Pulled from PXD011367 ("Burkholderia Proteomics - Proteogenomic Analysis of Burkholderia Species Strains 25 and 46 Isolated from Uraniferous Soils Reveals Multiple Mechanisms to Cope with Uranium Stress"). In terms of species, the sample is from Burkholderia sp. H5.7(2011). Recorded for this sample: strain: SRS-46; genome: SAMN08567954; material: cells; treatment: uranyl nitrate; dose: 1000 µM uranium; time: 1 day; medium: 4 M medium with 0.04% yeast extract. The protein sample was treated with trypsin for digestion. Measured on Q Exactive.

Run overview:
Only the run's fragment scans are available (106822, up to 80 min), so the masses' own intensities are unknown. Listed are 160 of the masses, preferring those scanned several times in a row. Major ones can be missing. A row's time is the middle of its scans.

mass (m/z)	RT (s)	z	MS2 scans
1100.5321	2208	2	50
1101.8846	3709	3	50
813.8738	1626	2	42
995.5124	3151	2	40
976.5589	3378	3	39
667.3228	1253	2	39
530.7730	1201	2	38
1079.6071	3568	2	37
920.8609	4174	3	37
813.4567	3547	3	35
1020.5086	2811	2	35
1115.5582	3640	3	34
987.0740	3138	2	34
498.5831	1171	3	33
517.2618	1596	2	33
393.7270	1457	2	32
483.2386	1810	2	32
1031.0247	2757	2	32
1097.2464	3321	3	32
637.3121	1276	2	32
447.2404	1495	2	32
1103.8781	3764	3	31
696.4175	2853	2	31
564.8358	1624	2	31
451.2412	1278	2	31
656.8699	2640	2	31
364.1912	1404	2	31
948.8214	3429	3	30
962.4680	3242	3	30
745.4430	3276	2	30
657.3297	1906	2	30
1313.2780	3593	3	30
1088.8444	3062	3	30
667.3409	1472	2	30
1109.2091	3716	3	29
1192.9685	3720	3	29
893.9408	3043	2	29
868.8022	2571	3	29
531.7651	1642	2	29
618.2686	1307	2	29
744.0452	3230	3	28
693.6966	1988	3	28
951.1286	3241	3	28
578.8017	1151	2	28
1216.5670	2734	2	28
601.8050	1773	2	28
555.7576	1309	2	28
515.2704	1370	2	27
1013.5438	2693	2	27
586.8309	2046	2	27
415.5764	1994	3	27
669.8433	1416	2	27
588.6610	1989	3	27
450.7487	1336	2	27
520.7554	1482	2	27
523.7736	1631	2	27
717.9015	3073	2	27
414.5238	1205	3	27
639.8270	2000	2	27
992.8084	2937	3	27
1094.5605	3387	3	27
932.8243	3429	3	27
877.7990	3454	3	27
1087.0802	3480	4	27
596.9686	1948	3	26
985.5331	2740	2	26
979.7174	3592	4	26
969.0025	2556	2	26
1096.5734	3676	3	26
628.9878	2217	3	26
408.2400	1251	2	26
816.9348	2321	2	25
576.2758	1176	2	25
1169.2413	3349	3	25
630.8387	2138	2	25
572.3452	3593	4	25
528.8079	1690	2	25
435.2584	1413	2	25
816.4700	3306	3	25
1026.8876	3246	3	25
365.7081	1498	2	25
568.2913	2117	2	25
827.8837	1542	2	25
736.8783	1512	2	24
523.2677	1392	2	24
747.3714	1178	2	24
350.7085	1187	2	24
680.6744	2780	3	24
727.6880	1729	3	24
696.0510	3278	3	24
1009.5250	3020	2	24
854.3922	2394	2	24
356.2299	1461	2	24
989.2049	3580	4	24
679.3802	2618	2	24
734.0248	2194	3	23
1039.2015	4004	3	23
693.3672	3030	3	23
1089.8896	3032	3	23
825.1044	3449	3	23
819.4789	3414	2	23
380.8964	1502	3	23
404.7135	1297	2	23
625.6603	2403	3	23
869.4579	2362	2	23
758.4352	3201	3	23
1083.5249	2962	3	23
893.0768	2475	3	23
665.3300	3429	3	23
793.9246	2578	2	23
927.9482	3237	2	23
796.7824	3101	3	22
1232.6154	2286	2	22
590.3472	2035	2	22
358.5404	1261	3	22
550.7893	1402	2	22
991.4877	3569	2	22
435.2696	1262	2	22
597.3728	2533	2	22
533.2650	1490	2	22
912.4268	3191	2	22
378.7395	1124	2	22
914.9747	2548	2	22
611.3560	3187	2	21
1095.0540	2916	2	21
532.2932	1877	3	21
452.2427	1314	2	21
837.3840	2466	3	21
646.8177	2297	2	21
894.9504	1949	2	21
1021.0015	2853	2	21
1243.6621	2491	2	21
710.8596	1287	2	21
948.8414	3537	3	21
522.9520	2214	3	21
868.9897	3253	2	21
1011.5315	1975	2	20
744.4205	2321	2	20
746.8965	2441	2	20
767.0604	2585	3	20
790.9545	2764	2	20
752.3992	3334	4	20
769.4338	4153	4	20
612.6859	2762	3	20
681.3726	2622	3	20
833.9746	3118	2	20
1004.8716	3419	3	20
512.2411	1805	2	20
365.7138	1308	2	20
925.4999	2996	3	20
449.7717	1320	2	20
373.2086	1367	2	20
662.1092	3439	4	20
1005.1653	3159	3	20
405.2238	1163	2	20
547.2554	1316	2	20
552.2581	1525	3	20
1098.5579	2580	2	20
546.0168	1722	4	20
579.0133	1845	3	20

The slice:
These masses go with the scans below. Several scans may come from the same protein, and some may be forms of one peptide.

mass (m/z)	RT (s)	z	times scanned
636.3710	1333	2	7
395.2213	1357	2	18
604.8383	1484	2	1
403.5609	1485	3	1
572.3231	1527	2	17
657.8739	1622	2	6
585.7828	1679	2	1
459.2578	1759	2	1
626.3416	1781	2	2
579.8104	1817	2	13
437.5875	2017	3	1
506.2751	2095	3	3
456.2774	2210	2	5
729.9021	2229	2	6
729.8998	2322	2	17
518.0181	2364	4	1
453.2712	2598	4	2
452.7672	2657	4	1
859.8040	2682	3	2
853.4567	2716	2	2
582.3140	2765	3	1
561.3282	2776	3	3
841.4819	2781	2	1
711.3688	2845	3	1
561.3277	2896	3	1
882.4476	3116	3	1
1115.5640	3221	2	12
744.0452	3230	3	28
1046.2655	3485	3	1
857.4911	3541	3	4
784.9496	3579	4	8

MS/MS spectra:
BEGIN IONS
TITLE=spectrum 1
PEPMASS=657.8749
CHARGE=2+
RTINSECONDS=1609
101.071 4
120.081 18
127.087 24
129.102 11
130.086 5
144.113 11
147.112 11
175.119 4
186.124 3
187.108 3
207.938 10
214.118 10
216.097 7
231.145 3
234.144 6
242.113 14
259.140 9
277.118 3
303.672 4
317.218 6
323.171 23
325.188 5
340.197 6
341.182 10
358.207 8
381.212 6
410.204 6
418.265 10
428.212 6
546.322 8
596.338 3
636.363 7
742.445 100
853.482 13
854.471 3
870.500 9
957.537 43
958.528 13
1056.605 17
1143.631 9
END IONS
Peaks accounted for: 147.112 y1 +K | 317.218 y3 +GI | 418.265 y4 +T | 546.322 y5 +Q | 742.445 y7 +PV | 870.500 y8 +Q | 957.537 y9 +S | 1056.605 y10 +V | 1143.631 y11 +S | 259.140 b2 +K[Carbamyl]S | 358.207 b3 +V | 129.102 y1-H2O | 130.086 y1-NH3 | 853.482 y8-NH3 | 242.113 b2-NH3 | 340.197 b3-H2O | 341.182 b3-NH3 | 428.212 b4-NH3 | 144.113 a1 | 231.145 a2 | 187.108 int(SV) | 216.097 int(SQ) | 325.188 int(QPV) | 596.338 int(PVQTGI) | 101.071 immonium Q
First choice: K[Carbamyl]SVSQPVQTGIK
Confidence in the match: more likely than not, 80%

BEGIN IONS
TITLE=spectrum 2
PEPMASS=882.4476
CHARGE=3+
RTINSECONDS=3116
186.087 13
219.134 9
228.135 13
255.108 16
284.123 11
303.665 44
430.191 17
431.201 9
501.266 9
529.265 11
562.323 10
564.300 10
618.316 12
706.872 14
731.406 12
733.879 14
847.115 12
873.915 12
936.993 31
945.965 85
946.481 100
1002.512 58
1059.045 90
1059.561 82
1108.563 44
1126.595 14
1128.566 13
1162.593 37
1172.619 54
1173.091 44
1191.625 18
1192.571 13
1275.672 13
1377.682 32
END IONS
Peaks accounted for: 562.323 y5 | 1162.593 y11 | 1275.672 y12 +I | 706.872 y13^2+ +H | 945.965 y17^2+ | 1002.512 y18^2+ +L | 1059.045 y19^2+ +I | 1108.563 y20^2+ +V | 1172.619 y22^2+ +GA | 430.191 b5 | 529.265 b6 +V | 284.123 b3-H2O | 501.266 a6 | 228.135 int(VGA)
First choice: DSVGAVILGEYEHISEGDIVKTTGR
Confidence in the match: highly likely, 90%

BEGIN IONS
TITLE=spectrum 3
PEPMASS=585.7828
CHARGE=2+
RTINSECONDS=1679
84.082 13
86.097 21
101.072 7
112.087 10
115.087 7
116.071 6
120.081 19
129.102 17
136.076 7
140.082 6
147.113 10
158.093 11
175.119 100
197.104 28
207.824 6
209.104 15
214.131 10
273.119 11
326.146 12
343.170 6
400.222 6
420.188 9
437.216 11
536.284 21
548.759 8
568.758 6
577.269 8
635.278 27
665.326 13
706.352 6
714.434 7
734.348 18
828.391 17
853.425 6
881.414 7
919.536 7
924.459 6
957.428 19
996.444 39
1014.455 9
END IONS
Peaks accounted for: 175.119 y1 +R | 437.216 y3 +FD | 536.284 y4 +V | 665.326 y5 +E | 828.391 y6 +Y | 957.428 y7 +E | 214.131 b2 +GR | 343.170 b3 +E | 635.278 b5 +YE | 734.348 b6 +V | 881.414 b7 +F | 996.444 b8 +D | 158.093 y1-NH3 | 273.119 y2-NH3 | 420.188 y3-NH3 | 548.759 y8-NH3^2+ | 197.104 b2-NH3 | 326.146 b3-NH3 | 706.352 a6 | 853.425 a7 | 577.269 p-NH3^2+ | 112.087 immonium R-NH3 | 120.081 immonium F | 136.076 immonium Y
First choice: GREYEVFDR
Confidence in the match: almost certain, 99%

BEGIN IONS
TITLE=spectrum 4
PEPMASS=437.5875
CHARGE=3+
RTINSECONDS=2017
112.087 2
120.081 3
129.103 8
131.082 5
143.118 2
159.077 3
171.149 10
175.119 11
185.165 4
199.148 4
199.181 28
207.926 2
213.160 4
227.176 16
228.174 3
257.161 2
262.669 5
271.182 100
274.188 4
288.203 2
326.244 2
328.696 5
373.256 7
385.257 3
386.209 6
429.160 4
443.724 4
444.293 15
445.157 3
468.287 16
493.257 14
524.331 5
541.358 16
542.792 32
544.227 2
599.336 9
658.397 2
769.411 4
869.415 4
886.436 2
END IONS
Peaks accounted for: 175.119 y1 +R | 288.203 y2 +L | 541.358 y4 +PR | 271.182 y4^2+ | 328.696 y5^2+ +D | 386.209 y6^2+ +D | 886.436 y7 +D | 443.724 y7^2+ | 493.257 y8^2+ +V | 542.792 y9^2+ +V | 599.336 y10^2+ +L | 227.176 b2 +IL | 326.244 b3 +V | 524.331 y4-NH3 | 262.669 y4-NH3^2+ | 869.415 y7-NH3 | 199.181 a2 | 185.165 int(LV-CO) | 213.160 int(LV) | 445.157 int(VDDD) | 112.087 immonium R-NH3
First choice: ILVVDDDPRLR
Confidence in the match: almost certain, 99%

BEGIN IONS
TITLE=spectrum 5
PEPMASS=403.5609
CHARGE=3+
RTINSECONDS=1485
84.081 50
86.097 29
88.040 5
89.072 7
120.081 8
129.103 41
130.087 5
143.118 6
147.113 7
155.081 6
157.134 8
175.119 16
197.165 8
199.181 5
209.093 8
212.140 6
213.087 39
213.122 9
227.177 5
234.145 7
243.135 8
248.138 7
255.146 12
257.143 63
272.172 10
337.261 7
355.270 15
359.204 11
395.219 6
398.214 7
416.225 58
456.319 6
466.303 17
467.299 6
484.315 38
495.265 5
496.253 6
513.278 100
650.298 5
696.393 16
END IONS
Peaks accounted for: 175.119 y1 +R | 272.172 y2 +P | 359.204 y3 +S | 416.225 y4 +G | 513.278 y5 +P | 257.143 y5^2+ | 355.270 b3 +KLI | 484.315 b4 +E | 696.393 b6 +PD | 255.146 y2-NH3 | 398.214 y4-H2O | 495.265 y5-H2O | 496.253 y5-NH3 | 248.138 y5-H2O^2+ | 337.261 b3-H2O | 466.303 b4-H2O | 234.145 b4-NH3^2+ | 456.319 a4 | 155.081 int(PG) | 199.181 int(LI-CO) | 213.087 int(PD) | 227.177 int(LI) | 243.135 int(IE) | 84.081 immonium K-NH3 | 86.097 immonium L/I | 88.040 immonium D
First choice: KLIEPDPGSPR
Confidence in the match: almost certain, 99%

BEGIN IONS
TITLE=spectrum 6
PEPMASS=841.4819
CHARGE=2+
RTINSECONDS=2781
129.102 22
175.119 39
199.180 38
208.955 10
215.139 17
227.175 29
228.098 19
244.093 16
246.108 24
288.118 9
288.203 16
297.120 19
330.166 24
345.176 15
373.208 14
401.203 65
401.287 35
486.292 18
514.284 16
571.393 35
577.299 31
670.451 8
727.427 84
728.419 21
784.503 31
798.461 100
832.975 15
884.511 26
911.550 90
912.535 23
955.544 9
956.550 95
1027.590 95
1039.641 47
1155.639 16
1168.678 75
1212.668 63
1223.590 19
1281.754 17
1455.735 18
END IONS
Peaks accounted for: 175.119 y1 +R | 727.427 y6 | 798.461 y7 +A | 911.550 y8 +I | 1039.641 y9 +K | 1168.678 y10 +E | 215.139 b2 +LT | 330.166 b3 +D | 401.203 b4 +A | 514.284 b5 +I | 884.511 b8 +EKI | 955.544 b9 +A | 373.208 a4 | 486.292 a5 | 832.975 p-NH3^2+ | 288.118 int(TDA)
First choice: LTDAIEKIAPGVIWR
Confidence in the match: almost certain, 99%
Probably co-isolated: LLDQGQAGDNVGILLR (2+, m/z 841.47): 227.175 b2 | 288.203 y2 | 401.287 y3 | 571.393 y5 | 784.503 y7 | 956.550 y9 | 1027.590 y10 | 1212.668 y12

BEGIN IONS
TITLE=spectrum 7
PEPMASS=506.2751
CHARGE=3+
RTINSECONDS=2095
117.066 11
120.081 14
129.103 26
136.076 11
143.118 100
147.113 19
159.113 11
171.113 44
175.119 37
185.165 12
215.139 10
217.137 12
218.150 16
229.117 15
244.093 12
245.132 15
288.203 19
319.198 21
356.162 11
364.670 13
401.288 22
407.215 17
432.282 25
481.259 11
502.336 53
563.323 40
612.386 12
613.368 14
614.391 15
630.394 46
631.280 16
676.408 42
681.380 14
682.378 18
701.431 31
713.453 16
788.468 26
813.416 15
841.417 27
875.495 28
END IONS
Peaks accounted for: 147.113 y1 +K | 218.150 y2 +A | 319.198 y3 +T | 432.282 y4 +L | 563.323 y5 +M | 676.408 y6 +I | 631.280 b6 | 364.670 b7^2+ +P | 841.417 b8 +I | 129.103 y1-H2O | 117.066 a2
First choice: GSNDRTPIIMLTAK
Confidence in the match: almost certain, 99%

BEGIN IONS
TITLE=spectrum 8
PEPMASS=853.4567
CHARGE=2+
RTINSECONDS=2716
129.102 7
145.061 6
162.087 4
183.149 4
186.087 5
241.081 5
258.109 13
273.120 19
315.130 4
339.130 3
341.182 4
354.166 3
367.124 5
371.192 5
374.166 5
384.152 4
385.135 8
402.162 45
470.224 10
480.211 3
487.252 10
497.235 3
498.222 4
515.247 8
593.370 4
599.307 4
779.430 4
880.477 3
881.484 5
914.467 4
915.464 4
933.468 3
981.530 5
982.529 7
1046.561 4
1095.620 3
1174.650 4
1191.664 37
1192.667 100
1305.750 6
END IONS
Peaks accounted for: 593.370 y5 | 779.430 y7 +GE | 880.477 y8 +T | 981.530 y9 +T | 1191.664 y11 +PL | 145.061 b2 +SG | 273.120 b3 +Q | 402.162 b4 +E | 515.247 b5 +I | 129.102 y1-H2O | 384.152 b4-H2O | 385.135 b4-NH3 | 497.235 b5-H2O | 498.222 b5-NH3 | 374.166 a4 | 487.252 a5 | 186.087 int(GQ) | 258.109 int(QE) | 315.130 int(GQE) | 371.192 int(QEI) | 599.307 int(PLTTGE)
First choice: SGQEIPLTTGEFSVLK
Confidence in the match: almost certain, 99%

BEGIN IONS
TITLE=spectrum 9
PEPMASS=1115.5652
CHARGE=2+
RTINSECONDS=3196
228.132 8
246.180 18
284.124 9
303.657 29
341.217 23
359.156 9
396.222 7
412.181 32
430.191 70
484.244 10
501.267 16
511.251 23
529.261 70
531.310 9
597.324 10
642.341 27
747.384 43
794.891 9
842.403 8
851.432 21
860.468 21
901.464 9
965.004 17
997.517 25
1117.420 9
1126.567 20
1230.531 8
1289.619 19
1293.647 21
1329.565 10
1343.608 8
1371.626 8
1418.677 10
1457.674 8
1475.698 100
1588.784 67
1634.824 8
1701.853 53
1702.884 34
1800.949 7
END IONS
Relative to scan 2, the neutral mass is about 415.21 Da lighter. Shared peaks include scan 2's b5 and b6. Moved by the same mass, divided by the ion's charge: that scan's y11 to 747.384 (y7 here), y12 to 860.468 (y8 here), y19^2+ to 851.432 (y15^2+ here), y22^2+ to 965.004 (y18^2+ here).
Peaks accounted for: 246.180 y2 +VK | 531.310 y5 +GDI | 747.384 y7 +SE | 860.468 y8 +I | 997.517 y9 +H | 1126.567 y10 +E | 1289.619 y11 +Y | 1418.677 y12 +E | 1475.698 y13 +G | 1588.784 y14 +L | 794.891 y14^2+ | 1701.853 y15 +I | 851.432 y15^2+ | 1800.949 y16 +V | 965.004 y18^2+ +GA | 359.156 b4 | 430.191 b5 +A | 529.261 b6 +V | 642.341 b7 +I | 1457.674 y13-H2O | 284.124 b3-H2O | 412.181 b5-H2O | 511.251 b6-H2O | 501.267 a6 | 228.132 int(VGA) | 341.217 int(GAVI)
First choice: DSVGAVILGEYEHISEGDIVK
Confidence in the match: almost certain, 99%

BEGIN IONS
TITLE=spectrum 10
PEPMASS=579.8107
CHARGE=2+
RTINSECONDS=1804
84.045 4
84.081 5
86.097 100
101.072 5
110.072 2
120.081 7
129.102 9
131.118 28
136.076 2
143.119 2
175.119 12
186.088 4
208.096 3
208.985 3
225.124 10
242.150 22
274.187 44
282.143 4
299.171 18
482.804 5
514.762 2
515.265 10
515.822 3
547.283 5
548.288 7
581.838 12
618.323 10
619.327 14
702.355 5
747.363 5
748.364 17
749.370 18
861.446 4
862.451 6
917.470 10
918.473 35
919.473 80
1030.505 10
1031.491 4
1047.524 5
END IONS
Peaks accounted for: 175.119 y1 +R | 274.187 y2 +V | 547.283 y5 +SAD | 618.323 y6 +A | 747.363 y7 +E | 917.470 y9 +GL | 242.150 b2 +IQ | 299.171 b3 +G | 225.124 b2-NH3 | 282.143 b3-NH3 | 186.088 int(QG) | 84.045 immonium E-H2O | 86.097 immonium L/I | 101.072 immonium Q
First choice: IQGLEASADVR
Confidence in the match: almost certain, 99%

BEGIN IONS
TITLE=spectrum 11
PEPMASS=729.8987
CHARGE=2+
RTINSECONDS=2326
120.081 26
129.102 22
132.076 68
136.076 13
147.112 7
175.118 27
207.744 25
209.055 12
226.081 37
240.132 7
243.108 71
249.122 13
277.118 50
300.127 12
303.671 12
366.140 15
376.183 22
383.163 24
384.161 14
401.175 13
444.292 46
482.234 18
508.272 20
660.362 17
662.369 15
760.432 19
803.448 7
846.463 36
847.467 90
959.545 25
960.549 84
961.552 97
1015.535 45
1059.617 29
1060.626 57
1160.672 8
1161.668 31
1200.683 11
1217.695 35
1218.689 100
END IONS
Peaks accounted for: 175.118 y1 +R | 444.292 y4 +GIV | 660.362 y6 +TD | 846.463 y8 +SV | 959.545 y9 +I | 243.108 b2 +NQ | 300.127 b3 +G | 401.175 b4 +T | 226.081 b2-NH3 | 383.163 b4-H2O | 482.234 b5-H2O
First choice: NQGTVISVTDGIVR
Confidence in the match: almost certain, 99%

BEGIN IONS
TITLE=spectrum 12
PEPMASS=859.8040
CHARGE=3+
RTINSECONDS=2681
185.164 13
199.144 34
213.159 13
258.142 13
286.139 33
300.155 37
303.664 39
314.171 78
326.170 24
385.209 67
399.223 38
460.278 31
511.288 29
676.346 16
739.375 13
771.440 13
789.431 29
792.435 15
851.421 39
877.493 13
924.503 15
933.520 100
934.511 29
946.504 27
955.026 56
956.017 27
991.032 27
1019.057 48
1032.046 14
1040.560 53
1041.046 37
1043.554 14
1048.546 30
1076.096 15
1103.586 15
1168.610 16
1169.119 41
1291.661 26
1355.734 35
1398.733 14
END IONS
Peaks accounted for: 460.278 y4 | 676.346 y6 +TD | 789.431 y7 +L | 1355.734 y13 | 792.435 y15^2+ +GK[Carbamyl] | 955.026 y18^2+ +PID | 1040.560 y20^2+ +GN | 199.144 b2 +VV | 314.171 b3 +D | 385.209 b4 +A | 258.142 y2-H2O | 771.440 y7-H2O | 946.504 y18-NH3^2+ | 1032.046 y20-NH3^2+ | 286.139 int(VDA) | 300.155 int(DAL) | 326.170 int(PID) | 399.223 int(VDAL)
First choice: VVDALGNPIDGK[Carbamyl]GPVNAKLTDAIEK
Confidence in the match: less likely, 35%

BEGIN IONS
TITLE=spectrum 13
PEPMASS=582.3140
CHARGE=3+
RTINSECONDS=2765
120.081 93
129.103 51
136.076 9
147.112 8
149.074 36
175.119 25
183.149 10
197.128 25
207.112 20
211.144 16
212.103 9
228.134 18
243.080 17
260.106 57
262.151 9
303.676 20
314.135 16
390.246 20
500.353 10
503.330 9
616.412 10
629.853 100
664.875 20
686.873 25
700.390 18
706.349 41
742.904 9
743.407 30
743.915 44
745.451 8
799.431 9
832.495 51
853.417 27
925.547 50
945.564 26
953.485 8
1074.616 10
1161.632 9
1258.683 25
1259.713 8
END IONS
Peaks accounted for: 175.119 y1 +R | 262.151 y2 +S | 390.246 y3 +K | 503.330 y4 +I | 616.412 y5 +L | 745.451 y6 +E | 832.495 y7 +S | 945.564 y8 +I | 1074.616 y9 +E | 1161.632 y10 +S | 1258.683 y11 +P | 629.853 y11^2+ | 686.873 y12^2+ +N | 743.407 y13^2+ +L | 260.106 b2 +MQ | 243.080 b2-NH3 | 212.103 int(NP) | 228.134 int(LN) | 314.135 int(PSE) | 743.915 y13^2+ isotope
First choice: MQLNPSEISELIKSR
Confidence in the match: almost certain, 99%

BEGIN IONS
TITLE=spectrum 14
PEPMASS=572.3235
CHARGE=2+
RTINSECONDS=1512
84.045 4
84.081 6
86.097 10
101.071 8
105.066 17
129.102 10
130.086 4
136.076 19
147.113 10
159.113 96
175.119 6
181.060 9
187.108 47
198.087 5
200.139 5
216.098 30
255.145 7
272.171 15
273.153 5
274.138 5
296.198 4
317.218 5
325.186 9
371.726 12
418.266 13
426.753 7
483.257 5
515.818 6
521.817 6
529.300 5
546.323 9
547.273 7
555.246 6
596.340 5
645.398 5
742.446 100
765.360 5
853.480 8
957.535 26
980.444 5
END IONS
Peaks accounted for: 147.113 y1 +K | 317.218 y3 +GI | 418.266 y4 +T | 546.323 y5 +Q | 645.398 y6 +V | 742.446 y7 +P | 371.726 y7^2+ | 957.535 y9 +SQ | 187.108 b2 +SV | 274.138 b3 +S | 129.102 y1-H2O | 130.086 y1-NH3 | 529.300 y5-NH3 | 853.480 y8-NH3 | 426.753 y8-H2O^2+ | 159.113 a2 | 198.087 int(SQ-H2O) | 216.098 int(SQ) | 325.186 int(QPV) | 483.257 int(PVQTG) | 596.340 int(PVQTGI) | 84.045 immonium Q-NH3 | 84.081 immonium K-NH3 | 86.097 immonium L/I | 101.071 immonium Q
First choice: SVSQPVQTGIK
Confidence in the match: about even, 50%
Alternatives: SVSQPVQTGLK [about even, 50%]
Leucine and isoleucine cannot be told apart here.

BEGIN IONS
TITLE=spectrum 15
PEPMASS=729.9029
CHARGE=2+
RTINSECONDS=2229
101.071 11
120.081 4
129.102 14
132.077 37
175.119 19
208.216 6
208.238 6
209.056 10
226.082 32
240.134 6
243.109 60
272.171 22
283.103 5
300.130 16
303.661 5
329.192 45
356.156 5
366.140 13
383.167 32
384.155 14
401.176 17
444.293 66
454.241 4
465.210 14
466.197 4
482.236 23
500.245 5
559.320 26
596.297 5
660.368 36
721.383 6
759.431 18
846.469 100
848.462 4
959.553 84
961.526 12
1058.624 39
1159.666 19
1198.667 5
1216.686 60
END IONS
The same precursor as scan 11, but 2 min earlier. Recurring here: scan 11's b2, b3, b4, y1, y4, y6, y8 and y9.
Peaks accounted for: 175.119 y1 +R | 444.293 y4 +GIV | 559.320 y5 +D | 660.368 y6 +T | 759.431 y7 +V | 846.469 y8 +S | 959.553 y9 +I | 1058.624 y10 +V | 1159.666 y11 +T | 1216.686 y12 +G | 243.109 b2 +NQ | 300.130 b3 +G | 401.176 b4 +T | 500.245 b5 +V | 1198.667 y12-H2O | 226.082 b2-NH3 | 283.103 b3-NH3 | 383.167 b4-H2O | 384.155 b4-NH3 | 482.236 b5-H2O | 596.297 b6-NH3 | 721.383 p-NH3^2+ | 101.071 immonium Q
First choice: NQGTVISVTDGIVR
Confidence in the match: almost certain, 99%

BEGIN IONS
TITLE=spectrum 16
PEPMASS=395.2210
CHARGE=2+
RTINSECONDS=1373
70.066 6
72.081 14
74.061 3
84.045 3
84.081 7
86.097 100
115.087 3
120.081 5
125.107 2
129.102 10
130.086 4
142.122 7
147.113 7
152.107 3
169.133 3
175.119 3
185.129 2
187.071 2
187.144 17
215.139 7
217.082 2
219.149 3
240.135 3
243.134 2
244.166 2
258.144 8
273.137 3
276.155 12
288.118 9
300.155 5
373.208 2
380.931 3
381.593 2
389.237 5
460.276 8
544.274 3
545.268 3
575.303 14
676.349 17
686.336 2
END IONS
Peaks accounted for: 147.113 y1 +K | 276.155 y2 +E | 389.237 y3 +I | 460.276 y4 +A | 575.303 y5 +D | 676.349 y6 +T | 215.139 b2 +LT | 129.102 y1-H2O | 130.086 y1-NH3 | 258.144 y2-H2O | 187.144 a2 | 185.129 int(AI) | 187.071 int(DA) | 217.082 int(TD) | 243.134 int(IE) | 288.118 int(TDA) | 300.155 int(DAI) | 74.061 immonium T | 84.045 immonium E-H2O | 84.081 immonium K-NH3 | 86.097 immonium L/I
First choice: LTDAIEK
Confidence in the match: almost certain, 99%

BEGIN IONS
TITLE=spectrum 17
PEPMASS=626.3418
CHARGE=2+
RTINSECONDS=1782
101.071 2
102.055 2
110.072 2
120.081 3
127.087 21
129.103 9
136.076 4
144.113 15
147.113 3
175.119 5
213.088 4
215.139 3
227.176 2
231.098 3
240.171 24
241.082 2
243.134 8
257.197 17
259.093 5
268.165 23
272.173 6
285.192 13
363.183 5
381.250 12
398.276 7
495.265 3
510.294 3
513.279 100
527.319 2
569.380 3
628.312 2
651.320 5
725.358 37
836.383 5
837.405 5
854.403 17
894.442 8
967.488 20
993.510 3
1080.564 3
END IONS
Relative to scan 5, the neutral mass is about 43.01 Da heavier. Recurring here: scan 5's y1, y2 and y5. Shifted by that mass: that scan's b3 to 398.276, b4 to 527.319.
Peaks accounted for: 175.119 y1 +R | 272.173 y2 +P | 513.279 y5 +PGS | 725.358 y7 +PD | 363.183 y7^2+ | 854.403 y8 +E | 967.488 y9 +I | 1080.564 y10 +L | 285.192 b2 +K[Carbamyl]L | 398.276 b3 +I | 527.319 b4 +E | 495.265 y5-H2O | 836.383 y8-H2O | 268.165 b2-NH3 | 381.250 b3-NH3 | 510.294 b4-NH3 | 144.113 a1 | 257.197 a2 | 213.088 int(PD) | 215.139 int(IE-CO) | 227.176 int(LI) | 243.134 int(IE) | 102.055 immonium E
First choice: K[Carbamyl]LIEPDPGSPR
Confidence in the match: highly likely, 85%

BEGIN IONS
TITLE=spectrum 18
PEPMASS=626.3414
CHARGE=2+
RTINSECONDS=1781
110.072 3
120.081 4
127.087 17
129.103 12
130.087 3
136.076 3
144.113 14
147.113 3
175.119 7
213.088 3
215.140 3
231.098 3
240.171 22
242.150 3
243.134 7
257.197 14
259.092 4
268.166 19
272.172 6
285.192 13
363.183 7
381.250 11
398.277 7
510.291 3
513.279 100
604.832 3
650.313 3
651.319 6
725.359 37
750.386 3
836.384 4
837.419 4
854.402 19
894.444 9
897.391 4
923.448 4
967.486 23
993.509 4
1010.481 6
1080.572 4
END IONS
Same precursor as scan 17 and at about the same time. Shared peaks include scan 17's y1, y2, y5, y7, y7^2+, y8, y9 and y10.
Peaks accounted for: 175.119 y1 +R | 272.172 y2 +P | 513.279 y5 +PGS | 725.359 y7 +PD | 363.183 y7^2+ | 854.402 y8 +E | 967.486 y9 +I | 1080.572 y10 +L | 285.192 b2 +K[Carbamyl]L | 398.277 b3 +I | 836.384 y8-H2O | 268.166 b2-NH3 | 381.250 b3-NH3 | 510.291 b4-NH3 | 144.113 a1 | 257.197 a2 | 213.088 int(PD) | 215.140 int(IE-CO) | 243.134 int(IE)
First choice: K[Carbamyl]LIEPDPGSPR
Confidence in the match: highly likely, 85%

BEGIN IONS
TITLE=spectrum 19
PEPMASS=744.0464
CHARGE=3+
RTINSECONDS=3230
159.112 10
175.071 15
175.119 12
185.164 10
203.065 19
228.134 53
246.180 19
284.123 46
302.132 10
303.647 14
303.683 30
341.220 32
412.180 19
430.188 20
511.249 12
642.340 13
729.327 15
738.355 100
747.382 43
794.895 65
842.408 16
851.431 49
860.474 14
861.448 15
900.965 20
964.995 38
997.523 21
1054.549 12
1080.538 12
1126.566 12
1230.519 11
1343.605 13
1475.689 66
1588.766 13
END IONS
The same neutral mass as scan 9, at another charge. Recurring here: that scan's y8, y9, y10, y13, y14, y14^2+, y15^2+ and y18^2+.
Peaks accounted for: 246.180 y2 +VK | 747.382 y7 | 860.474 y8 +I | 997.523 y9 +H | 1126.566 y10 +E | 1475.689 y13 +GEY | 738.355 y13^2+ | 1588.766 y14 +L | 794.895 y14^2+ | 851.431 y15^2+ +I | 900.965 y16^2+ +V | 964.995 y18^2+ +GA | 203.065 b2 +DS | 302.132 b3 +V | 430.188 b5 +GA | 642.340 b7 +VI | 284.123 b3-H2O | 412.180 b5-H2O | 511.249 b6-H2O | 175.071 a2 | 228.134 int(VGA)
First choice: DSVGAVILGEYEHISEGDIVK
Confidence in the match: almost certain, 99%

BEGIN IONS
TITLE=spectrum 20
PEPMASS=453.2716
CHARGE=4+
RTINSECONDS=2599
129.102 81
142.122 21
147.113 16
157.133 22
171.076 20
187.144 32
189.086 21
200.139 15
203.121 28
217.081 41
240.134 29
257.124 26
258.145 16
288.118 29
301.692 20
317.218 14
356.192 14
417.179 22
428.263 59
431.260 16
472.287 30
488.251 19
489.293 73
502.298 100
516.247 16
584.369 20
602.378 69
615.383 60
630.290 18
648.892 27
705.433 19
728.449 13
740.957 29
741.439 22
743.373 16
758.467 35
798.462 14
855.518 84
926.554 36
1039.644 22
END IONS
Relative to scan 6, the neutral mass is about 128.11 Da heavier. Moved by the same mass: that scan's y6 to 855.518 (y7 here), y7 to 926.554 (y8 here), y8 to 1039.644 (y9 here).
Peaks accounted for: 147.113 y1 +K | 489.293 y3 +WR | 602.378 y4 +I | 301.692 y4^2+ | 758.467 y6 +GV | 855.518 y7 +P | 428.263 y7^2+ | 926.554 y8 +A | 1039.644 y9 +I | 584.369 y10^2+ +K | 648.892 y11^2+ +E | 705.433 y12^2+ +I | 740.957 y13^2+ +A | 798.462 y14^2+ +D | 129.102 y1-H2O | 741.439 y6-NH3 | 187.144 a2 | 189.086 int(TD-CO) | 217.081 int(TD) | 240.134 int(EK-H2O) | 258.145 int(EK) | 288.118 int(TDA)
First choice: LTDAIEKIAPGVIWRK
Confidence in the match: almost certain, 99%

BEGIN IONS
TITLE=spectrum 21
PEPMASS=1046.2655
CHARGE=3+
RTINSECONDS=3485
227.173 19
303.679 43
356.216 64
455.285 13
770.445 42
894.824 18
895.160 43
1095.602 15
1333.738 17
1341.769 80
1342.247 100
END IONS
Peaks accounted for: 770.445 y8 | 1095.602 y11 +PID | 1341.769 y27^2+ | 227.173 b2 +IL | 356.216 b3 +E | 455.285 b4 +V
First choice: ILEVPVGPELIGRVVDALGNPIDGKGPVNAK
Confidence in the match: about even, 60%

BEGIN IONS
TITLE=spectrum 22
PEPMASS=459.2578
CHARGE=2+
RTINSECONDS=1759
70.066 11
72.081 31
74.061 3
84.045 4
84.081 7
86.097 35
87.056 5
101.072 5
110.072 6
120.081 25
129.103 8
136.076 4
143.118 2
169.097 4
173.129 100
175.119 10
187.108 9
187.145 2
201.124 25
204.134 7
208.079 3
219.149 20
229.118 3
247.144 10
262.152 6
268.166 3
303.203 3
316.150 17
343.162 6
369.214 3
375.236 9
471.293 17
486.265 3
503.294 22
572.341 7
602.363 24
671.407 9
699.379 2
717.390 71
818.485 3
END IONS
Peaks accounted for: 175.119 y1 +R | 262.152 y2 +S | 375.236 y3 +I | 503.294 y4 +Q | 602.363 y5 +V | 717.390 y6 +D | 201.124 b2 +SL | 316.150 b3 +D | 486.265 y4-NH3 | 699.379 y6-H2O | 173.129 a2 | 229.118 int(LD) | 343.162 int(DVQ) | 72.081 immonium V | 84.045 immonium Q-NH3 | 86.097 immonium L/I | 101.072 immonium Q
First choice: SLDVQISR
Confidence in the match: almost certain, 98%

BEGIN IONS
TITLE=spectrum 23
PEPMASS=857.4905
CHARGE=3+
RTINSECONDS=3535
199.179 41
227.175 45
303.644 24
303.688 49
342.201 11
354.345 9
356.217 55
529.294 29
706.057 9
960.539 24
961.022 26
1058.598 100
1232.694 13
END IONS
Peaks accounted for: 529.294 y5 | 960.539 y19^2+ | 1058.598 y21^2+ +PV | 227.175 b2 +IL | 356.217 b3 +E | 199.179 a2 | 342.201 int(LEV)
First choice: ILEVPVGPELIGRVVDALGNPIDGK
Confidence in the match: about even, 60%

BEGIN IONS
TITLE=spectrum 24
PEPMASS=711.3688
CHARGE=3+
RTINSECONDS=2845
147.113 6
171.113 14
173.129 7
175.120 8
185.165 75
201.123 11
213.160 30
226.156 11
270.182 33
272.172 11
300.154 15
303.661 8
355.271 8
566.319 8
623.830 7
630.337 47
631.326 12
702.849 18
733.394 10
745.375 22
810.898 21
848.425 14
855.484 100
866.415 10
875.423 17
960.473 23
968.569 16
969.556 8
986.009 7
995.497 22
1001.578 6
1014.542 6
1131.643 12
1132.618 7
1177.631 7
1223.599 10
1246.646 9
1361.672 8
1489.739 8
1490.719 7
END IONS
Peaks accounted for: 175.120 y1 +R | 272.172 y2 +P | 630.337 y5 +PFN | 855.484 y7 +PK | 968.569 y8 +L | 1131.643 y9 +Y | 566.319 y9^2+ | 1246.646 y10 +D | 623.830 y10^2+ | 1361.672 y11 +D | 1489.739 y13 +GA | 745.375 y13^2+ | 810.898 y14^2+ +M | 875.423 y15^2+ +E | 960.473 y17^2+ +GL | 213.160 b2 +IV | 270.182 b3 +G | 866.415 y15-H2O^2+ | 185.165 a2 | 171.113 int(GL) | 226.156 int(PK) | 300.154 int(GLE)
First choice: IVGLEMGADDYLPKPFNPR
Confidence in the match: almost certain, 99%

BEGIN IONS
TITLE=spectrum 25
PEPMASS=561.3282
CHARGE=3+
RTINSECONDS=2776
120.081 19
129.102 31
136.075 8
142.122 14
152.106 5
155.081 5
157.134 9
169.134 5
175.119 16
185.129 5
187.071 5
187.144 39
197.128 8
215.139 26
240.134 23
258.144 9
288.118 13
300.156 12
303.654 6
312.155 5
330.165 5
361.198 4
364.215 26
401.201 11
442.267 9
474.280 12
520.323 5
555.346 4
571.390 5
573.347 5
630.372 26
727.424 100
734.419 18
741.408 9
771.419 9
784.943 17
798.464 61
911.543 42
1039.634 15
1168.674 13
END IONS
The same neutral mass as scan 6, in a different charge state and at about the same time. Recurring here: scan 6's b3, b4, y1, y6, y7, y8, y9 and y10.
Peaks accounted for: 175.119 y1 +R | 361.198 y2 +W | 474.280 y3 +I | 573.347 y4 +V | 630.372 y5 +G | 727.424 y6 +P | 364.215 y6^2+ | 798.464 y7 +A | 911.543 y8 +I | 1039.634 y9 +K | 520.323 y9^2+ | 1168.674 y10 +E | 734.419 y13^2+ +DAI | 784.943 y14^2+ +T | 215.139 b2 +LT | 330.165 b3 +D | 401.201 b4 +A | 771.419 b7 +IEK | 197.128 b2-H2O | 312.155 b3-H2O | 187.144 a2 | 155.081 int(PG) | 157.134 int(AI-CO) | 185.129 int(AI) | 187.071 int(DA) | 240.134 int(EK-H2O) | 258.144 int(EK) | 288.118 int(TDA) | 300.156 int(DAI) | 442.267 int(AIEK)
First choice: LTDAIEKIAPGVIWR
Confidence in the match: almost certain, 99%

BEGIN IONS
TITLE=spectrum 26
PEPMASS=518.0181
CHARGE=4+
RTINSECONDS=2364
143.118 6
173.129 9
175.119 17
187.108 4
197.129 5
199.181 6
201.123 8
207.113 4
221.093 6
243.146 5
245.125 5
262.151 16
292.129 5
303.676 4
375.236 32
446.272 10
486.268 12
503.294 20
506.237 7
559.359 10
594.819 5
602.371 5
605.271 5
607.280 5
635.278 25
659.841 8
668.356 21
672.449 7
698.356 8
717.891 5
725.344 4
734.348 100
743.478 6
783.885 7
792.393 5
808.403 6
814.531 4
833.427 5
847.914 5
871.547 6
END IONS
Compared with scan 3, the neutral mass is about 898.49 Da heavier. Recurring here: that scan's b5, b6 and y1.
Peaks accounted for: 175.119 y1 +R | 262.151 y2 +S | 375.236 y3 +I | 503.294 y4 +Q | 594.819 y10^2+ | 668.356 y11^2+ +F | 717.891 y12^2+ +V | 506.237 b4 | 635.278 b5 +E | 734.348 b6 +V | 783.885 b13^2+ | 847.914 b14^2+ +Q | 245.125 y2-NH3 | 486.268 y4-NH3 | 243.146 y4-H2O^2+ | 659.841 y11-NH3^2+ | 725.344 b12-H2O^2+ | 607.280 a5 | 173.129 int(SL-CO) | 201.123 int(SL)
First choice: GREYEVFDRSLDVQISR
Confidence in the match: almost certain, 99%

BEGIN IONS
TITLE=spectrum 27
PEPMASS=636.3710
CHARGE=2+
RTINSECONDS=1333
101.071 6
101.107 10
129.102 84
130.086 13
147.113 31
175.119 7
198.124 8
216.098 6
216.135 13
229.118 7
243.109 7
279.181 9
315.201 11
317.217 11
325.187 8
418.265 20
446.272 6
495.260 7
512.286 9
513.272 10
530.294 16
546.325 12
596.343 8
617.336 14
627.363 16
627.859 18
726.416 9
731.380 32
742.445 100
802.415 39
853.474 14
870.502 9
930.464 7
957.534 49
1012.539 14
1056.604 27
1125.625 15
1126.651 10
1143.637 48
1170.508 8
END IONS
Peaks accounted for: 147.113 y1 +K | 317.217 y3 +GI | 418.265 y4 +T | 546.325 y5 +Q | 742.445 y7 +PV | 870.502 y8 +Q | 957.534 y9 +S | 1056.604 y10 +V | 1143.637 y11 +S | 216.135 b2 +KS | 315.201 b3 +V | 530.294 b5 +SQ | 726.416 b7 +PV | 1012.539 b10 +QTG | 1125.625 b11 +I | 129.102 y1-H2O | 130.086 y1-NH3 | 853.474 y8-NH3 | 198.124 b2-H2O | 512.286 b5-H2O | 513.272 b5-NH3 | 101.107 a1 | 627.363 p-H2O^2+ | 627.859 p-NH3^2+ | 216.098 int(SQ) | 325.187 int(QPV) | 596.343 int(PVQTGI) | 101.071 immonium Q
First choice: KSVSQPVQTGIK
Confidence in the match: about even, 50%
Alternatives: KSVSQPVQTGLK [about even, 50%]
Leucine and isoleucine cannot be told apart here.

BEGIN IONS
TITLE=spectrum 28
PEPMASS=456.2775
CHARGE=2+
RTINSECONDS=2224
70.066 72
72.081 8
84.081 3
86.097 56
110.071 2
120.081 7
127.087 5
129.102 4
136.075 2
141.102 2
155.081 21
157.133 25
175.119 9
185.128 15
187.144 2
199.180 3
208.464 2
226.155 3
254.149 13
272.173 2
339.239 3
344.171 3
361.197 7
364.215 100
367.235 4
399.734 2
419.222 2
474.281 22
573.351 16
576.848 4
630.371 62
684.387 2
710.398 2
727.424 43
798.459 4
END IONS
Against scan 6, this peptide measures about 770.41 Da lighter. Shared peaks include that scan's y1, y6 and y7.
Peaks accounted for: 175.119 y1 +R | 361.197 y2 +W | 474.281 y3 +I | 573.351 y4 +V | 630.371 y5 +G | 727.424 y6 +P | 364.215 y6^2+ | 798.459 y7 +A | 399.734 y7^2+ | 185.128 b2 +IA | 344.171 y2-NH3 | 710.398 y6-NH3 | 157.133 a2 | 127.087 int(PG-CO) | 155.081 int(PG) | 254.149 int(PGV) | 367.235 int(PGVI) | 70.066 immonium P | 72.081 immonium V | 86.097 immonium L/I
First choice: IAPGVIWR
Confidence in the match: almost certain, 99%

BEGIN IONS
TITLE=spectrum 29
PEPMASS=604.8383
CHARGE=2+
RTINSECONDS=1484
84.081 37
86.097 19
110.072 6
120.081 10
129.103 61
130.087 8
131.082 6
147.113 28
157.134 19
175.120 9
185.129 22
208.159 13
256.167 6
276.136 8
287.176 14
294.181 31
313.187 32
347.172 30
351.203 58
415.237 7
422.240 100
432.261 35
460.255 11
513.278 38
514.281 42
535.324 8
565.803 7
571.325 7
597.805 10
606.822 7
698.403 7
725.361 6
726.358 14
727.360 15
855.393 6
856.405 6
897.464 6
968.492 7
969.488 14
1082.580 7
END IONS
Against scan 18, the neutral mass is about 43.01 Da lighter. The peaks in common include that scan's y1, y5 and y7.
Peaks accounted for: 175.120 y1 +R | 513.278 y5 | 725.361 y7 +PD | 460.255 b9-H2O^2+ | 84.081 immonium K-NH3 | 86.097 immonium L/I
First choice: KLIEPDPGSPR
Confidence in the match: highly likely, 90%

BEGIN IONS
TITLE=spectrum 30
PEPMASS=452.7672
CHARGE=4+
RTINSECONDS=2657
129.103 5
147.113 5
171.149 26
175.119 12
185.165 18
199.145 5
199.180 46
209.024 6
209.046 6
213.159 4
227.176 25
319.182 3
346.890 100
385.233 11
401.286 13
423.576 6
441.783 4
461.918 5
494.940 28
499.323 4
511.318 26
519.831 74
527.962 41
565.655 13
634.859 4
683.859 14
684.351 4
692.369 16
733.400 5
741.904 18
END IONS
Against scan 4, this peptide measures about 497.30 Da heavier. The peaks in common include that scan's b2 and y1. Moved by the same mass, divided by the ion's charge: scan 4's y4^2+ to 519.831 (y8^2+ here), y6^2+ to 634.859 (y10^2+ here), y7^2+ to 692.369 (y11^2+ here), y8^2+ to 741.904 (y12^2+ here).
Peaks accounted for: 175.119 y1 +R | 401.286 y3 +LL | 519.831 y8^2+ | 346.890 y8^3+ | 385.233 y9^3+ +D | 634.859 y10^2+ +D | 423.576 y10^3+ | 692.369 y11^2+ +D | 461.918 y11^3+ | 741.904 y12^2+ +V | 494.940 y12^3+ | 527.962 y13^3+ +V | 565.655 y14^3+ +L | 227.176 b2 +IL | 511.318 y8-NH3^2+ | 683.859 y11-NH3^2+ | 733.400 y12-NH3^2+ | 199.180 a2 | 171.149 int(VV-CO) | 185.165 int(LV-CO) | 199.145 int(VV) | 213.159 int(LV)
First choice: ILVVDDDPRLRDLLR
Confidence in the match: almost certain, 99%

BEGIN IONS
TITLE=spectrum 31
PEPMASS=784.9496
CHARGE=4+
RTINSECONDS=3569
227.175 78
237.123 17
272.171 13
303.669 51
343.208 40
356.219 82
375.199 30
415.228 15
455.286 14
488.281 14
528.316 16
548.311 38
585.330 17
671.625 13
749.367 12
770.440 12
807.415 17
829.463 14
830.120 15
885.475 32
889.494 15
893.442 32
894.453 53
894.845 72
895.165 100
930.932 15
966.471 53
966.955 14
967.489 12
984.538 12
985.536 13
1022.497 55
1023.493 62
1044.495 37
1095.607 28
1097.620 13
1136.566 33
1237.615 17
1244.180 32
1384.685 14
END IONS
Peaks accounted for: 528.316 y5 | 585.330 y6 +G | 770.440 y8 +GK | 885.475 y9 +D | 1095.607 y11 +PI | 548.311 y11^2+ | 829.463 y25^3+ | 894.845 y27^3+ +PV | 227.175 b2 +IL | 356.219 b3 +E | 455.286 b4 +V
First choice: ILEVPVGPELIGRVVDALGNPIDGKGPVNAK
Confidence in the match: highly likely, 90%

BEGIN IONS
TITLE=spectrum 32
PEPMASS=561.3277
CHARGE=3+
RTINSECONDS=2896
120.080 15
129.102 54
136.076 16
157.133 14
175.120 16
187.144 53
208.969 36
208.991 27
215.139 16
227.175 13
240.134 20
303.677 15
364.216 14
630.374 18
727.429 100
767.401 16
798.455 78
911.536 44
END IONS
Same precursor as scan 25, but 2 min later. Shared peaks include scan 25's b2, y1, y5, y6, y6^2+, y7 and y8.
Peaks accounted for: 175.120 y1 +R | 630.374 y5 | 727.429 y6 +P | 364.216 y6^2+ | 798.455 y7 +A | 911.536 y8 +I | 215.139 b2 +LT | 187.144 a2
First choice: LTDAIEKIAPGVIWR
Confidence in the match: highly likely, 90%

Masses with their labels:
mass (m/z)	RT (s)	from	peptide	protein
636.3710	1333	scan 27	KSVSQPVQTGIK (I or L uncertain)	atpA
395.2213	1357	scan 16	LTDAIEK	atpA
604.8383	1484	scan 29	KLIEPDPGSPR	Osmolarity response regulator (A0AAE8T118)
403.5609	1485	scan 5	KLIEPDPGSPR	Osmolarity response regulator (A0AAE8T118)
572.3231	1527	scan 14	SVSQPVQTGIK (I or L uncertain)	atpA
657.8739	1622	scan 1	K[Carbamyl]SVSQPVQTGIK (uncertain)	atpA, if the peptide is right
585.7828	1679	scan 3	GREYEVFDR	Osmolarity response regulator (A0AAE8T118)
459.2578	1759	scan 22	SLDVQISR	Osmolarity response regulator (A0AAE8T118)
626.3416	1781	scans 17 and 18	K[Carbamyl]LIEPDPGSPR	Osmolarity response regulator (A0AAE8T118)
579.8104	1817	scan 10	IQGLEASADVR	atpA
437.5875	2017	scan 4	ILVVDDDPRLR	Osmolarity response regulator (A0AAE8T118)
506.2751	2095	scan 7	GSNDRTPIIMLTAK	Osmolarity response regulator (A0AAE8T118)
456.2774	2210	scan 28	IAPGVIWR	atpA
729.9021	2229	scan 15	NQGTVISVTDGIVR	atpA
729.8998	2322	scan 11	NQGTVISVTDGIVR	atpA
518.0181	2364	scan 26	GREYEVFDRSLDVQISR	Osmolarity response regulator (A0AAE8T118)
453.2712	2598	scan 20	LTDAIEKIAPGVIWRK	atpA
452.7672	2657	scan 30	ILVVDDDPRLRDLLR	Osmolarity response regulator (A0AAE8T118)
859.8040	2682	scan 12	VVDALGNPIDGK[Carbamyl]GPVNAKLTDAIEK (only a guess)	atpA, if the peptide is right
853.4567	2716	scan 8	SGQEIPLTTGEFSVLK	Osmolarity response regulator (A0AAE8T118)
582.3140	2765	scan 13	MQLNPSEISELIKSR	atpA
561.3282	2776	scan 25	LTDAIEKIAPGVIWR	atpA
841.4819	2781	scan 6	LTDAIEKIAPGVIWR	atpA
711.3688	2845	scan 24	IVGLEMGADDYLPKPFNPR	Osmolarity response regulator (A0AAE8T118)
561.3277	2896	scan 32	LTDAIEKIAPGVIWR	atpA
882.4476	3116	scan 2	DSVGAVILGEYEHISEGDIVKTTGR	atpA
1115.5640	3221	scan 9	DSVGAVILGEYEHISEGDIVK	atpA
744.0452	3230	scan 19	DSVGAVILGEYEHISEGDIVK	atpA
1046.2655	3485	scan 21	ILEVPVGPELIGRVVDALGNPIDGKGPVNAK (uncertain)	a variant or close relative of atpA, if the peptide is right
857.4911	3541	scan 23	ILEVPVGPELIGRVVDALGNPIDGK (uncertain)	a variant or close relative of atpA, if the peptide is right
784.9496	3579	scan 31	ILEVPVGPELIGRVVDALGNPIDGKGPVNAK	a variant or close relative of atpA

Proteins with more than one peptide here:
- Scans 2, 6, 9, 10, 11, 13, 14, 15, 16, 19, 20, 25, 27, 28, 31 and 32: 12 peptides of ATP synthase subunit alpha (atpA, A0AA88ZC54, Burkholderia cepacia) or of its close relatives. Scans 1, 12, 21 and 23 may belong here too.
- Scans 3, 4, 5, 7, 8, 17, 18, 22, 24, 26, 29 and 30: 9 peptides of Osmolarity response regulator (ompR_1, A0AAE8T118, Burkholderia cepacia). These scans cover residues 12-26, 77-90, 97-115, 161-176, 197-213 and 216-226 of its 244 residues.